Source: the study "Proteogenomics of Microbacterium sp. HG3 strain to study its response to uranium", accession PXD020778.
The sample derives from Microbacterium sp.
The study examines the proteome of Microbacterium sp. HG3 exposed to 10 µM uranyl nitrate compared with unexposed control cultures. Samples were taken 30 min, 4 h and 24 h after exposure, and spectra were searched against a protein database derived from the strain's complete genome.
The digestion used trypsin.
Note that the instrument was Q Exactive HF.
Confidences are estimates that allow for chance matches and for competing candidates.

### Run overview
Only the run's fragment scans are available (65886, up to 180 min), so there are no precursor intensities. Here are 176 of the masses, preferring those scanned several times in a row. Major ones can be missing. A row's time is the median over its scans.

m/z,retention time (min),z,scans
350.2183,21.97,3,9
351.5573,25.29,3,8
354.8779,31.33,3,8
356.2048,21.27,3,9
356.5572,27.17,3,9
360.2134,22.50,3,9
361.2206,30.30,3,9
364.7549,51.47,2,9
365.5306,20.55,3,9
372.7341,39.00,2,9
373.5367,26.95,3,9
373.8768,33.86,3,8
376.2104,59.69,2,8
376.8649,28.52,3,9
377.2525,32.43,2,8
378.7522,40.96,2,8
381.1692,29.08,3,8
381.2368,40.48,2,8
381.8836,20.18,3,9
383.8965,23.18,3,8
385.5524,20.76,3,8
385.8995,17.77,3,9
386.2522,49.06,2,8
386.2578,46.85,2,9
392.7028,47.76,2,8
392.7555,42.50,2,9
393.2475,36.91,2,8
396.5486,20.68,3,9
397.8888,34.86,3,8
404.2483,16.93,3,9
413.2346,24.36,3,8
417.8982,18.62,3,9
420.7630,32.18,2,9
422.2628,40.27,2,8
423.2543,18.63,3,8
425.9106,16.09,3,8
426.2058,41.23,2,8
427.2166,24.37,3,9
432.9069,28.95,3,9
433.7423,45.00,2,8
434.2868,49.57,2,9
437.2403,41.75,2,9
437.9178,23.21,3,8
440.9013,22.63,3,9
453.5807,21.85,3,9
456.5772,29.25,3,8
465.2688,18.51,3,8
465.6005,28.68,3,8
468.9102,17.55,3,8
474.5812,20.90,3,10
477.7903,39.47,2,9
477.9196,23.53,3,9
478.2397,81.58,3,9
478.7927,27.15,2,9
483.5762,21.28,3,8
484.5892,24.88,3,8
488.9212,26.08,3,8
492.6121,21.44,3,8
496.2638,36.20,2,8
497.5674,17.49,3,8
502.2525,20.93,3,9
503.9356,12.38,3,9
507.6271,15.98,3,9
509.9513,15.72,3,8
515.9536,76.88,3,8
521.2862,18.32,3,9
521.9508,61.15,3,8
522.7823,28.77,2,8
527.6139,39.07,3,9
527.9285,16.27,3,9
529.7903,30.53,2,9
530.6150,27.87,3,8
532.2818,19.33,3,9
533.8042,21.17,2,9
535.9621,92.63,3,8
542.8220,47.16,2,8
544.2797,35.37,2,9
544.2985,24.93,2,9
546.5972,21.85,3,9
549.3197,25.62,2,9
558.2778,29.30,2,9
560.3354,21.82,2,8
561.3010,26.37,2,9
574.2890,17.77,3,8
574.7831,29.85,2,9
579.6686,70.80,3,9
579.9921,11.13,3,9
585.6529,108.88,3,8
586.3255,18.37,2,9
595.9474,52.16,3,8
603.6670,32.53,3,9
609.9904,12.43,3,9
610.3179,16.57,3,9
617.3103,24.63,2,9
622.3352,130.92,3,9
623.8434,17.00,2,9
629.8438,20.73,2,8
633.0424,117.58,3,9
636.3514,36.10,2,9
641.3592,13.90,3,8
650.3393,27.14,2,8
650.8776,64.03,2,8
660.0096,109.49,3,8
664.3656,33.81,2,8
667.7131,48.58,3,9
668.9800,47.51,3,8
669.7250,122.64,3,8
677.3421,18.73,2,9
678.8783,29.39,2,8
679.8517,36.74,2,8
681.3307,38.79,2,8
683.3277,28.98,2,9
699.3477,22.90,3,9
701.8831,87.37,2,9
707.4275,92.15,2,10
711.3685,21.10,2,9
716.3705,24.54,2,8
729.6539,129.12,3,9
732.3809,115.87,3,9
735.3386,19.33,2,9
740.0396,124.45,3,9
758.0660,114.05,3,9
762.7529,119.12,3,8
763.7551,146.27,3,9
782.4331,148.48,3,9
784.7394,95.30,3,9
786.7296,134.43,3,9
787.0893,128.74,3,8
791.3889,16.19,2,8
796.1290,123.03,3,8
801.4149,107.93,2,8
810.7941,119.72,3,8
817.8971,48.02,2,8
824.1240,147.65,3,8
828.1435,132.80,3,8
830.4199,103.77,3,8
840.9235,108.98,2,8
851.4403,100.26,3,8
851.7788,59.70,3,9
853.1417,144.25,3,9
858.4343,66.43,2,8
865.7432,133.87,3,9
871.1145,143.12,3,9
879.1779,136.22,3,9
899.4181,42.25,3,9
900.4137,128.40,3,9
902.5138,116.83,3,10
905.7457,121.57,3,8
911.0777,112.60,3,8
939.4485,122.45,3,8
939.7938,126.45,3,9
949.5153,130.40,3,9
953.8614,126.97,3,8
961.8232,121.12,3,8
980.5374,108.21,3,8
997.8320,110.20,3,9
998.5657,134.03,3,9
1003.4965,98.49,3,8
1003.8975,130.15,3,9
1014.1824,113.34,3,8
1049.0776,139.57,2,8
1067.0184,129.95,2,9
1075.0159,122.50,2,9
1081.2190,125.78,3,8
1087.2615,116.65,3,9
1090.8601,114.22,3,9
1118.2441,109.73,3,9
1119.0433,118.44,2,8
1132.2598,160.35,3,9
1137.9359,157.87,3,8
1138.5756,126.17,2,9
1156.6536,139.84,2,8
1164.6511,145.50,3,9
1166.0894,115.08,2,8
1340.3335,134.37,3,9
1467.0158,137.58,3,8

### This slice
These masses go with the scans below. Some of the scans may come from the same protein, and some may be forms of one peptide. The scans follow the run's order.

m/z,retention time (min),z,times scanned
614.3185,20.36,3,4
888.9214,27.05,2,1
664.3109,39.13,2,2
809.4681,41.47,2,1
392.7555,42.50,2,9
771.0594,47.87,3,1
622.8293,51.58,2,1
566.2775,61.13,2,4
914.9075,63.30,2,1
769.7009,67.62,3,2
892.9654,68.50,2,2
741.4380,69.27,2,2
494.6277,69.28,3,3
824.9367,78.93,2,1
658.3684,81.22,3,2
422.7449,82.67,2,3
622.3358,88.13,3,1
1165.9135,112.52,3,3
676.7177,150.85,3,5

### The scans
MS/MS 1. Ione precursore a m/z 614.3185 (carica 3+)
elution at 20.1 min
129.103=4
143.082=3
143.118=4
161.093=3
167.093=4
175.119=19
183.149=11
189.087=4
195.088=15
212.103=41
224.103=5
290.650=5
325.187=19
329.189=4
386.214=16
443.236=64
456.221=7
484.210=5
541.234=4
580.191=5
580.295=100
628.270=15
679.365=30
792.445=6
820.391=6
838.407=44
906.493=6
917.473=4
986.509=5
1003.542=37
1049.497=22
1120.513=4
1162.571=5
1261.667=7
Likeliest peptide: TSTGHGSPLPNLVHGGPGR (0.99)
Ion assignments:
161.093,a2+
167.093,internal-GH-CO
175.119,y1+
189.087,b2+
195.088,internal-GH
212.103,internal-PN
290.650,y6++
325.187,internal-LPN
329.189,y3+
386.214,y4+
443.236,y5+
456.221,a5+
484.210,b5+
541.234,b6+
580.295,y6+
628.270,b7+
679.365,y7+
792.445,y8+
820.391,b9-H2O+
838.407,b9+
906.493,y9+
986.509,y10-NH3+
1003.542,y10+
1049.497,b11+
1162.571,b12+
1261.667,b13+

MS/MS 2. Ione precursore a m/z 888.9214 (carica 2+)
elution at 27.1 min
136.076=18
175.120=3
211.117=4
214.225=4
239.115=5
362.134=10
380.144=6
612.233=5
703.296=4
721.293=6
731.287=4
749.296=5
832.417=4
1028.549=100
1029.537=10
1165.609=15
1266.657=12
Likeliest peptide: DTYMTHPVSNQLSQR (0.90)
Ion assignments:
136.076,imm Y
175.120,y1+
211.117,internal-TH-CO
239.115,internal-TH
362.134,b3-H2O+
380.144,b3+
612.233,b5+
731.287,b6-H2O+
749.296,b6+
832.417,y7+
1028.549,y9+
1165.609,y10+
1266.657,y11+

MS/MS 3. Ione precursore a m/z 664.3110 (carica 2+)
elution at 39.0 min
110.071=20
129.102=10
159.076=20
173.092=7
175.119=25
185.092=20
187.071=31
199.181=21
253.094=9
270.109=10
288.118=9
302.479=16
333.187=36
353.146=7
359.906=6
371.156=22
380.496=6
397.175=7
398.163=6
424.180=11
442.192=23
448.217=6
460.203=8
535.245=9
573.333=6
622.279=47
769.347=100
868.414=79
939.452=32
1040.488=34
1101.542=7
Likeliest peptide: DATTAVFSSDTGR (0.99)
Ion assignments:
159.076,a2+
173.092,internal-AT
175.119,y1+
187.071,b2+
270.109,b3-H2O+
288.118,b3+
333.187,y3+
371.156,b4-H2O+
442.192,b5-H2O+
448.217,y4+
460.203,b5+
535.245,y5+
622.279,y6+
769.347,y7+
868.414,y8+
939.452,y9+

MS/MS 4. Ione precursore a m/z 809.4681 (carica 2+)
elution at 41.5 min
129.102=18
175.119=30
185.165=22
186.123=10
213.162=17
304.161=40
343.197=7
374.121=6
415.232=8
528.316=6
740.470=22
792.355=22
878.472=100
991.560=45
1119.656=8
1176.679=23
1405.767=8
Likeliest peptide: LVTGAGKLPATYGLTR (0.90)
Ion assignments:
175.119,y1+
185.165,a2+
186.123,internal-GK
213.162,b2+
740.470,b8+
878.472,y8+
991.560,y9+
1119.656,y10+
1176.679,y11+
1405.767,y14+

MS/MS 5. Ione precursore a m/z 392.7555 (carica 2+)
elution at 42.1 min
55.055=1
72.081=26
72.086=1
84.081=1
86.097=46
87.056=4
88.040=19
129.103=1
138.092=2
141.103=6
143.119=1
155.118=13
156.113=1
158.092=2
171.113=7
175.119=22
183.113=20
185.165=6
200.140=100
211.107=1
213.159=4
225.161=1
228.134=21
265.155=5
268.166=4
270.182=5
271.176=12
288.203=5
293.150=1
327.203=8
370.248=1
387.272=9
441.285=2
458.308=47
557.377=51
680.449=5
Likeliest peptide: NLVAVLR (0.75) or NIVAVLR (0.25)
The I/L forms fit the peaks equally well.
Ion assignments for the leading candidate:
72.081,imm V
86.097,imm L/I
87.056,a1+
143.119,internal-VA-CO
158.092,y1-NH3+
171.113,internal-VA
175.119,y1+
185.165,internal-LV-CO
200.140,a2+
211.107,b2-NH3+
213.159,internal-LV
228.134,b2+
270.182,internal-VAV
271.176,y2-NH3+
288.203,y2+
327.203,b3+
370.248,y3-NH3+
387.272,y3+
441.285,y4-NH3+
458.308,y4+
557.377,y5+

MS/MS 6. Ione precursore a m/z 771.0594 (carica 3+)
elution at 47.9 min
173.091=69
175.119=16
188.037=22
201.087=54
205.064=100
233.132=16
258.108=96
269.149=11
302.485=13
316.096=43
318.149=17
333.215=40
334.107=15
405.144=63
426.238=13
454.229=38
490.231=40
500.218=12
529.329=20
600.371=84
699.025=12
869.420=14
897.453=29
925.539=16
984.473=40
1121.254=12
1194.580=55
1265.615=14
Likeliest peptide: AEGM[Oxidation]LPEQDGSRVPLDAPVSVK (0.90)
Ion assignments:
173.091,a2+
201.087,b2+
205.064,internal-GM[Oxidation]
258.108,b3+
316.096,internal-EGM[Oxidation]-H2O
318.149,internal-GM[Oxidation]L
333.215,y3+
334.107,internal-EGM[Oxidation]
405.144,b4+
454.229,b5-CH4SO+
500.218,b5-H2O+
529.329,y5+
600.371,y6+
925.539,y9+

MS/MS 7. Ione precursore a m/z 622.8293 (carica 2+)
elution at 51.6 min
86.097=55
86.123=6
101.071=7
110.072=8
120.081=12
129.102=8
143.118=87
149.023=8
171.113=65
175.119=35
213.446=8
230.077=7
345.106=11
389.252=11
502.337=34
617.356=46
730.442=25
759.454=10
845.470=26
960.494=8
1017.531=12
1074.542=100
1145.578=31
Likeliest peptide: VAGGDDIDLTIR (0.99)
Ion assignments:
86.097,imm L/I
143.118,a2+
171.113,b2+
175.119,y1+
230.077,internal-GGD
345.106,internal-GGDD
389.252,y3+
502.337,y4+
617.356,y5+
730.442,y6+
845.470,y7+
960.494,y8+
1017.531,y9+
1074.542,y10+
1145.578,y11+

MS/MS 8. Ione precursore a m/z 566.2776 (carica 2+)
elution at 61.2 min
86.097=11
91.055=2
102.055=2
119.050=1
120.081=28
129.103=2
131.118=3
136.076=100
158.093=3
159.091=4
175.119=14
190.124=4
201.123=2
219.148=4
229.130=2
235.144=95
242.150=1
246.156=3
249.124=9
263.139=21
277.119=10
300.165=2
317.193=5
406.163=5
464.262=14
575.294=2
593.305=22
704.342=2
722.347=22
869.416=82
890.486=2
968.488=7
Likeliest peptide: YVFEEFAAR (0.99)
Ion assignments:
102.055,imm E
120.081,imm F
136.076,imm Y
158.093,y1-NH3+
175.119,y1+
229.130,y2-NH3+
235.144,a2+
246.156,y2+
249.124,internal-FE-CO
263.139,b2+
277.119,internal-FE
300.165,y3-NH3+
317.193,y3+
406.163,internal-FEE
464.262,y4+
575.294,y5-H2O+
593.305,y5+
704.342,y6-H2O+
722.347,y6+
869.416,y7+
968.488,y8+

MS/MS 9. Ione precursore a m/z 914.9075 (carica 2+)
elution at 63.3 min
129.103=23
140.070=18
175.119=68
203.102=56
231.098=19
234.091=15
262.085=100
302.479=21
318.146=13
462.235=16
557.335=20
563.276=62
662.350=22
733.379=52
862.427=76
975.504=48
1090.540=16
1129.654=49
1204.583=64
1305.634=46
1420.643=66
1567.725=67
Likeliest peptide: TC[Carbamidomethyl]FDTNDLEAVTGTER (0.99)
Ion assignments:
175.119,y1+
203.102,internal-TE-CO
231.098,internal-TE
234.091,a2+
262.085,b2+
462.235,y4+
563.276,y5+
662.350,y6+
733.379,y7+
862.427,y8+
975.504,y9+
1090.540,y10+
1204.583,y11+
1305.634,y12+
1420.643,y13+
1567.725,y14+

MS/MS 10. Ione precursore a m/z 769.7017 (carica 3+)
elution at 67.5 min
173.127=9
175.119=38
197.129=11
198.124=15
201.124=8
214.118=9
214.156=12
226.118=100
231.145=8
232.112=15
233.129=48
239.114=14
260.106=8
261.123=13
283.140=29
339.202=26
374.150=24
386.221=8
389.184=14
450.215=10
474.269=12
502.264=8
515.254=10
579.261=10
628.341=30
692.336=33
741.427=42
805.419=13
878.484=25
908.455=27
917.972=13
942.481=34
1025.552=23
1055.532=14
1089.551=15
Likeliest peptide: YPQISFEDTHFHLIEAM[Oxidation]GR (0.99)
Ion assignments:
175.119,y1+
233.129,a2+
261.123,b2+
339.202,internal-PQI
389.184,b3+
450.215,y4+
474.269,a4+
502.264,b4+
515.254,y5-CH4SO+
579.261,y5+
628.341,y6-CH4SO+
692.336,y6+
741.427,y7-CH4SO+
805.419,y7+
878.484,y8-CH4SO+
942.481,y8+
1025.552,y9-CH4SO+
1089.551,y9+

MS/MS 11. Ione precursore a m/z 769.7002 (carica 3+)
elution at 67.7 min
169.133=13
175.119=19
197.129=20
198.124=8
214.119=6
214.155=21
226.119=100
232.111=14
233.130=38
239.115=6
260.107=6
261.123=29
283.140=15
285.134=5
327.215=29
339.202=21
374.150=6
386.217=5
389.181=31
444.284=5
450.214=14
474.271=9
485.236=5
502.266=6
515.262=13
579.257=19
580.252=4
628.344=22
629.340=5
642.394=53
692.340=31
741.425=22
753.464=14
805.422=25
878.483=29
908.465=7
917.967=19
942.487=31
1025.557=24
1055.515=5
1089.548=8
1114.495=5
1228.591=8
Same precursor as scan 10 and at about the same time. Shared peaks include scan 10's b4+, y1+, y4+, y5+, y6+, y7+, y8+ and y9+.
Likeliest peptide: YPQISFEDTHFHLIEAM[Oxidation]GR (0.99)
Ion assignments:
175.119,y1+
233.130,a2+
261.123,b2+
339.202,internal-PQI
386.217,y4-CH4SO+
389.181,b3+
450.214,y4+
474.271,a4+
485.236,b4-NH3+
502.266,b4+
579.257,y5+
628.344,y6-CH4SO+
692.340,y6+
741.425,y7-CH4SO+
805.422,y7+
878.483,y8-CH4SO+
942.487,y8+
1025.557,y9-CH4SO+
1089.548,y9+

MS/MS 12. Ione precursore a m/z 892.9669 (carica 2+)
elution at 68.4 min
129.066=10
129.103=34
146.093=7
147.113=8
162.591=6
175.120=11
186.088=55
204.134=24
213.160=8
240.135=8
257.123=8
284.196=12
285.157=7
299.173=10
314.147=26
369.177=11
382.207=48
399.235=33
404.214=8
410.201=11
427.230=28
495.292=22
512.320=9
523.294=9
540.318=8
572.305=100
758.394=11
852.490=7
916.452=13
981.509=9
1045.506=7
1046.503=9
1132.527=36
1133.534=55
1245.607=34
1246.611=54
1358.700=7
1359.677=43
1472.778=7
Likeliest peptide: AGQGLIISEGTWPAAEGK (0.99)
Ion assignments:
129.066,b2+
129.103,y1-H2O+
147.113,y1+
186.088,internal-GQ
204.134,y2+
240.135,internal-PAA
257.123,b3+
284.196,internal-GLI
299.173,internal-QGL
314.147,b4+
369.177,internal-PAAE
399.235,a5+
404.214,y4+
410.201,b5-NH3+
427.230,b5+
512.320,a6+
523.294,b6-NH3+
540.318,b6+
572.305,y6+
758.394,y7+
916.452,y9+
1045.506,y10+
1046.503,y10+ M+1
1132.527,y11+
1245.607,y12+
1358.700,y13+

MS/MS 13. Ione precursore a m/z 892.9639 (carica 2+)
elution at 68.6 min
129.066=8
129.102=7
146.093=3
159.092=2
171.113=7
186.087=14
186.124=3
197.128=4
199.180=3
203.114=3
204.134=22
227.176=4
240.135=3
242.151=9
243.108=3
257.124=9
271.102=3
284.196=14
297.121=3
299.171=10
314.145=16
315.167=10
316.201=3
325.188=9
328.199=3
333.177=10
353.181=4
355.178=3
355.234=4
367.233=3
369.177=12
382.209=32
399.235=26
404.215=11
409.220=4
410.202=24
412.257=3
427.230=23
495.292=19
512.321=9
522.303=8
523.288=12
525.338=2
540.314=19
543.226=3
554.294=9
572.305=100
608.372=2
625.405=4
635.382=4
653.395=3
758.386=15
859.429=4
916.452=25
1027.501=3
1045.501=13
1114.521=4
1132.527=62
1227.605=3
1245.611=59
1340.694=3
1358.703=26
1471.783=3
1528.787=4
The same precursor as scan 12 and at about the same time. Shared peaks include that scan's y4+, y6+, y7+, y9+, y10+, y11+, y12+ and y13+.
Likeliest peptide: AGQGLIISEGTWPAAEGK (0.99)
Ion assignments:
129.066,b2+
129.102,y1-H2O+
159.092,imm W
171.113,internal-GL
186.087,internal-GQ
186.124,y2-H2O+
199.180,internal-LI-CO
204.134,y2+
227.176,internal-LI
240.135,internal-PAA
243.108,internal-GQG
257.124,b3+
284.196,internal-GLI
297.121,b4-NH3+
299.171,internal-QGL
314.145,b4+
315.167,y3-H2O+
333.177,y3+
355.178,internal-WPA
369.177,internal-PAAE
399.235,a5+
404.215,y4+
409.220,b5-H2O+
410.202,b5-NH3+
412.257,internal-QGLI
427.230,b5+
512.321,a6+
522.303,b6-H2O+
523.288,b6-NH3+
540.314,b6+
554.294,y6-H2O+
572.305,y6+
625.405,a7+
635.382,b7-H2O+
653.395,b7+
758.386,y7+
859.429,y8+
916.452,y9+
1045.501,y10+
1114.521,y11-H2O+
1132.527,y11+
1227.605,y12-H2O+
1245.611,y12+
1340.694,y13-H2O+
1358.703,y13+
1471.783,y14+
1528.787,y15+

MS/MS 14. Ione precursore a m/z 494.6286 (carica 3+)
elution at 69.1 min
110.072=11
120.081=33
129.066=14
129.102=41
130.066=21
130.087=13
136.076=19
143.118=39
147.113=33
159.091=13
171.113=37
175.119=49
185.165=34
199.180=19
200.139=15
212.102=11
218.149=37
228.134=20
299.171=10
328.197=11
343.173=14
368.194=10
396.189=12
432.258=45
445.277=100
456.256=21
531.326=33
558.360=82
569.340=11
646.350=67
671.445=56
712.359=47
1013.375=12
Likeliest peptide: VAVEQGGAVLLGGLAK (0.90)
Ion assignments:
129.066,internal-GA
129.102,y1-H2O+
130.087,y1-NH3+
143.118,a2+
147.113,y1+
171.113,b2+
200.139,y2-H2O+
218.149,y2+
228.134,internal-GAV
299.171,internal-GGLA
445.277,y5+
558.360,y6+
671.445,y7+
712.359,b8+

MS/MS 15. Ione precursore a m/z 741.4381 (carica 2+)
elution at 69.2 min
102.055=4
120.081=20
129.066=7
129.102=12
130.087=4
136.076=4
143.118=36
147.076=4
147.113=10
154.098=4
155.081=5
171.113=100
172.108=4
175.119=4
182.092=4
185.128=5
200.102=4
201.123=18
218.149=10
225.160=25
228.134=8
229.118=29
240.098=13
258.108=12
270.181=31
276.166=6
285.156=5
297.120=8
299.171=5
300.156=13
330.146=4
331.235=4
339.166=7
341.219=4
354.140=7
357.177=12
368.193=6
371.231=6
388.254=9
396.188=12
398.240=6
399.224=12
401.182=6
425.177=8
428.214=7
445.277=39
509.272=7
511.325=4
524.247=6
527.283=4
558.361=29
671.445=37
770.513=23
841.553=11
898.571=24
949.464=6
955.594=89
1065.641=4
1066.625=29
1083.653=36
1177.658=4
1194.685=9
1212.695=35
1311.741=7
The same neutral mass as scan 14, at another charge and at about the same time. The peaks in common include that scan's b2+, y1+, y2+, y5+, y6+ and y7+.
Likeliest peptide: VAVEQGGAVLLGGLAK (0.99)
Ion assignments:
102.055,imm E
129.066,internal-GA
129.102,y1-H2O+
130.087,y1-NH3+
143.118,a2+
147.113,y1+
171.113,b2+
185.128,internal-LA
201.123,y2-NH3+
218.149,y2+
228.134,internal-GAV
229.118,internal-VE
240.098,internal-EQ-H2O
258.108,internal-EQ
270.181,b3+
285.156,internal-GGAV
299.171,internal-GGLA
300.156,internal-AVE
331.235,y3+
339.166,internal-VEQ-H2O
341.219,internal-GAVL
357.177,internal-VEQ
371.231,y4-NH3+
388.254,y4+
399.224,b4+
428.214,internal-AVEQ
445.277,y5+
509.272,b5-H2O+
527.283,b5+
558.361,y6+
671.445,y7+
770.513,y8+
841.553,y9+
898.571,y10+
955.594,y11+
1066.625,y12-NH3+
1083.653,y12+
1194.685,y13-H2O+
1212.695,y13+

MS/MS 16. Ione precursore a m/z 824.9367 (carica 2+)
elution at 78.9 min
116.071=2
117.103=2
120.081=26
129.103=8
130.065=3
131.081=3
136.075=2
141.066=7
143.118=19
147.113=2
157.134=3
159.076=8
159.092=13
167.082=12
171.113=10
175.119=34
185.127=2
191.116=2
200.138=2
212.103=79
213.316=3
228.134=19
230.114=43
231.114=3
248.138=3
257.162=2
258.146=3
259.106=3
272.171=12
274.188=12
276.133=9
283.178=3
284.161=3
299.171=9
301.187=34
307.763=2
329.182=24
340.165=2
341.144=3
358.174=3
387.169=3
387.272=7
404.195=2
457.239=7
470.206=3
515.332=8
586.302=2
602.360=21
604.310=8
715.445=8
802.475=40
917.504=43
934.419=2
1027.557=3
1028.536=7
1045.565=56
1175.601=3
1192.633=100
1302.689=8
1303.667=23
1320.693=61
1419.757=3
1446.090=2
Likeliest peptide: ASAVQFQDSLSQLVR (0.99)
Ion assignments:
120.081,imm F
131.081,a2+
141.066,b2-H2O+
143.118,internal-AV-CO
159.076,b2+
171.113,internal-AV
175.119,y1+
200.138,internal-VQ-CO
212.103,b3-H2O+
228.134,internal-VQ
230.114,b3+
248.138,internal-QF-CO
257.162,y2-NH3+
258.146,internal-SAV
274.188,y2+
276.133,internal-QF
299.171,internal-AVQ
301.187,a4+
329.182,b4+
387.272,y3+
404.195,internal-QFQ
457.239,b5+
515.332,y4+
586.302,b6-H2O+
602.360,y5+
604.310,b6+
715.445,y6+
802.475,y7+
917.504,y8+
934.419,b9+
1027.557,y9-H2O+
1028.536,y9-NH3+
1045.565,y9+
1175.601,y10-NH3+
1192.633,y10+
1302.689,y11-H2O+
1303.667,y11-NH3+
1320.693,y11+
1419.757,y12+

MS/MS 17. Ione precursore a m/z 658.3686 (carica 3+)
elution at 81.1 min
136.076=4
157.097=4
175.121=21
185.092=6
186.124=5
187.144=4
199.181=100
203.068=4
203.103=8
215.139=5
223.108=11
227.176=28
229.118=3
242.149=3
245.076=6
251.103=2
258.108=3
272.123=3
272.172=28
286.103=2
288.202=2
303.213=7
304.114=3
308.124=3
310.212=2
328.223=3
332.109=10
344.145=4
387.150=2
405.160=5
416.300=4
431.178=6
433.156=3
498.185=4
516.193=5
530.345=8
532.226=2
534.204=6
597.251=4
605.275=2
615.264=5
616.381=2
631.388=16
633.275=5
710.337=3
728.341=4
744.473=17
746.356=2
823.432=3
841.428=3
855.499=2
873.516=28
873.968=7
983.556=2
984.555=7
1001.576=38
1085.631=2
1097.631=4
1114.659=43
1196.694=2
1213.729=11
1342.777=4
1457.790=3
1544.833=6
Likeliest peptide: IITTSDEVLQELTNLKR (0.99)
Ion assignments:
175.121,y1+
185.092,internal-TT-H2O
187.144,internal-IT-CO
199.181,a2+
203.068,internal-SD
203.103,internal-TT
215.139,internal-IT
227.176,b2+
229.118,internal-EV
242.149,internal-LQ
245.076,internal-DE
258.108,internal-QE
286.103,internal-TSD-H2O
303.213,y2+
304.114,internal-TSD
310.212,b3-H2O+
328.223,b3+
332.109,internal-SDE
344.145,internal-DEV
405.160,internal-TTSD
416.300,y3+
431.178,internal-SDEV
433.156,internal-TSDE
530.345,y4+
631.388,y5+
744.473,y6+
823.432,y14++
841.428,b8-H2O+
855.499,y7-H2O+
873.516,y7+
873.968,y15++
983.556,y8-H2O+
984.555,y8-NH3+
1001.576,y8+
1097.631,y9-NH3+
1114.659,y9+
1196.694,y10-NH3+
1213.729,y10+
1342.777,y11+
1457.790,y12+
1544.833,y13+

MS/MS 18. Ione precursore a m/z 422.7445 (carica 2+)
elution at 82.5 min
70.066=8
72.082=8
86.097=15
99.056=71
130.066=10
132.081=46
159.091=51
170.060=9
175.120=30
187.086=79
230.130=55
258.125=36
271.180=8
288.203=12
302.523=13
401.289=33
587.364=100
Likeliest peptide: WANVAKR (0.85)
Ion assignments:
72.082,imm V
159.091,imm W
175.120,y1+
230.130,a2+
258.125,b2+
587.364,y5+

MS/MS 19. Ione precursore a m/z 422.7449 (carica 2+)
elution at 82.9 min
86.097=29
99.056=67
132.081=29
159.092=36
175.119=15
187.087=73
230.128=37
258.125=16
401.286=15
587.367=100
The same precursor as scan 18 and at about the same time. Shared peaks include scan 18's b2+, y1+ and y5+.
Likeliest peptide: WANVAKR (0.90)
Ion assignments:
159.092,imm W
175.119,y1+
230.128,a2+
258.125,b2+
587.367,y5+

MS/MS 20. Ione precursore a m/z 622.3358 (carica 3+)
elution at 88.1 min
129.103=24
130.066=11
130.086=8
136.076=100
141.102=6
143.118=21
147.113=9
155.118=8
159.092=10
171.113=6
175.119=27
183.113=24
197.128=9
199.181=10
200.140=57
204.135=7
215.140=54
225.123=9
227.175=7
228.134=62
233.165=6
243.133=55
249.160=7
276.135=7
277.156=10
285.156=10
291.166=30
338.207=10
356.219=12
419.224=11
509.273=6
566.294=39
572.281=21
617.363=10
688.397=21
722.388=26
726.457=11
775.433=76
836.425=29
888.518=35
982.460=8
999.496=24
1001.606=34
Likeliest peptide: NLGAVAGLGLYNGVFQSGK (0.99)
Ion assignments:
129.103,y1-H2O+
130.086,y1-NH3+
136.076,imm Y
143.118,internal-LG-CO
147.113,y1+
171.113,internal-LG
200.140,a2+
204.135,y2+
228.134,b2+
249.160,internal-LY-CO
276.135,internal-FQ
277.156,internal-LY
285.156,b3+
291.166,y3+
419.224,y4+
509.273,b6-NH3+
566.294,y5+
722.388,y7+
836.425,y8+
982.460,y9-NH3+
999.496,y9+

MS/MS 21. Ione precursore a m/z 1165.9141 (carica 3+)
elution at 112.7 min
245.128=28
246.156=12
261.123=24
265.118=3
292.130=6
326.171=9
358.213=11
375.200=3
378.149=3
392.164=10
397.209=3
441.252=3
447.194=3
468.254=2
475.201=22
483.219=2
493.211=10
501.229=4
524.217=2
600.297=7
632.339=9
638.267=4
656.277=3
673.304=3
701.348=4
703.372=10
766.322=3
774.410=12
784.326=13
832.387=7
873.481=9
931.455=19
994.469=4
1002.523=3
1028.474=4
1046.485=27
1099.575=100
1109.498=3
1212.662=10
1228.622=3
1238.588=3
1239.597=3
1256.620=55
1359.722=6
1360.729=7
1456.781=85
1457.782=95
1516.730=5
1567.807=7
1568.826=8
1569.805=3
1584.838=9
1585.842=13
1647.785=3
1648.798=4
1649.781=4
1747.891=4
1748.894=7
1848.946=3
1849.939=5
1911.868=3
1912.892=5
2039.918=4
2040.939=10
Likeliest peptide: KGEADVTMVDPLPYMTYQPFLPEVAAGSIEAR (0.99)
Ion assignments:
245.128,internal-PF
246.156,y2+
261.123,internal-PY
265.118,internal-TY
292.130,internal-YQ
326.171,internal-DPL
358.213,internal-PFL
375.200,y3+
392.164,internal-PYM
397.209,internal-PEVA
447.194,internal-DVTM
483.219,b5-H2O+
493.211,internal-PYMT
501.229,b5+
524.217,internal-MTYQ
600.297,b6+
632.339,y6+
656.277,internal-PYMTY
701.348,b7+
703.372,y7+
774.410,y8+
832.387,b8+
873.481,y9+
931.455,b9+
1002.523,y10+
1028.474,b10-H2O+
1046.485,b10+
1099.575,y11+
1212.662,y12+
1228.622,a12+
1239.597,b12-NH3+
1256.620,b12+
1359.722,y13+
1360.729,y13+ M+1
1456.781,y14+
1457.782,y14+ M+1
1516.730,b14+
1567.807,y15-NH3+
1584.838,y15+
1585.842,y15+ M+1
1647.785,b15+
1648.798,b15+ M+1
1747.891,y16+
1748.894,y16+ M+1
1848.946,y17+
1849.939,y17+ M+1
1911.868,b17+
2039.918,b18+

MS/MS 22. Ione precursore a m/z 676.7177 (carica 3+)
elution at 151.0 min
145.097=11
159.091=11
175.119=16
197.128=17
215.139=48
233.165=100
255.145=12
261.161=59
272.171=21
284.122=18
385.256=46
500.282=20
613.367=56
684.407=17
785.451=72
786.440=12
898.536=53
Likeliest peptide: FITPDAVATTILTALDLPR (0.99)
Ion assignments:
175.119,y1+
197.128,internal-IT-H2O
215.139,internal-IT
233.165,a2+
255.145,y2-NH3+
261.161,b2+
272.171,y2+
284.122,internal-PDA
385.256,y3+
500.282,y4+
613.367,y5+
684.407,y6+
785.451,y7+
898.536,y8+

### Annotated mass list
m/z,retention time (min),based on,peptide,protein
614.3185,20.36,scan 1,TSTGHGSPLPNLVHGGPGR,-
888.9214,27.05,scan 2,DTYMTHPVSNQLSQR,-
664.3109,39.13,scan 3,DATTAVFSSDTGR,-
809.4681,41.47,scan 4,LVTGAGKLPATYGLTR,-
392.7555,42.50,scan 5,NLVAVLR (I or L uncertain),FAD-dependent oxidoreductase (A0AAJ5VEQ5)
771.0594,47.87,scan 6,AEGM[Oxidation]LPEQDGSRVPLDAPVSVK,-
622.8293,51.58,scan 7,VAGGDDIDLTIR,-
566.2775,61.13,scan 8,YVFEEFAAR,FAD-dependent oxidoreductase (A0AAJ5VEQ5)
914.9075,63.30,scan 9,TC[Carbamidomethyl]FDTNDLEAVTGTER,-
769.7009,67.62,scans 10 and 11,YPQISFEDTHFHLIEAM[Oxidation]GR,FAD-dependent oxidoreductase (A0AAJ5VEQ5)
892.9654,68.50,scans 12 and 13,AGQGLIISEGTWPAAEGK,-
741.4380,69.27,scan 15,VAVEQGGAVLLGGLAK,-
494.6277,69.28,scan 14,VAVEQGGAVLLGGLAK,-
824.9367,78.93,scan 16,ASAVQFQDSLSQLVR,Flagellar hook protein FlgE (A0AAJ5VCW1)
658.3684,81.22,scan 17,IITTSDEVLQELTNLKR,Flagellar hook protein FlgE (A0AAJ5VCW1)
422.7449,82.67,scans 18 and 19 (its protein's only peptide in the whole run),WANVAKR,Cell division protein FtsI (A0A147F883) (rests on one peptide)
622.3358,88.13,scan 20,NLGAVAGLGLYNGVFQSGK,FAD-dependent oxidoreductase (A0AAJ5VEQ5)
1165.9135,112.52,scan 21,KGEADVTMVDPLPYMTYQPFLPEVAAGSIEAR,FAD-dependent oxidoreductase (A0AAJ5VEQ5)
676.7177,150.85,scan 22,FITPDAVATTILTALDLPR,-

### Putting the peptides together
- Scans 5, 8, 10, 11, 20 and 21: 5 peptides of FAD-dependent oxidoreductase (PWF71_11420, A0AAJ5VEQ5, Microbacterium maritypicum). These scans cover residues 26-57, 189-207, 340-346, 357-375 and 429-437 of its 506 residues.
- Scans 16 and 17: 2 peptides of Flagellar hook protein FlgE (PWF71_04365, A0AAJ5VCW1, Microbacterium maritypicum). These scans cover residues 36-50 and 370-386 of its 386 residues.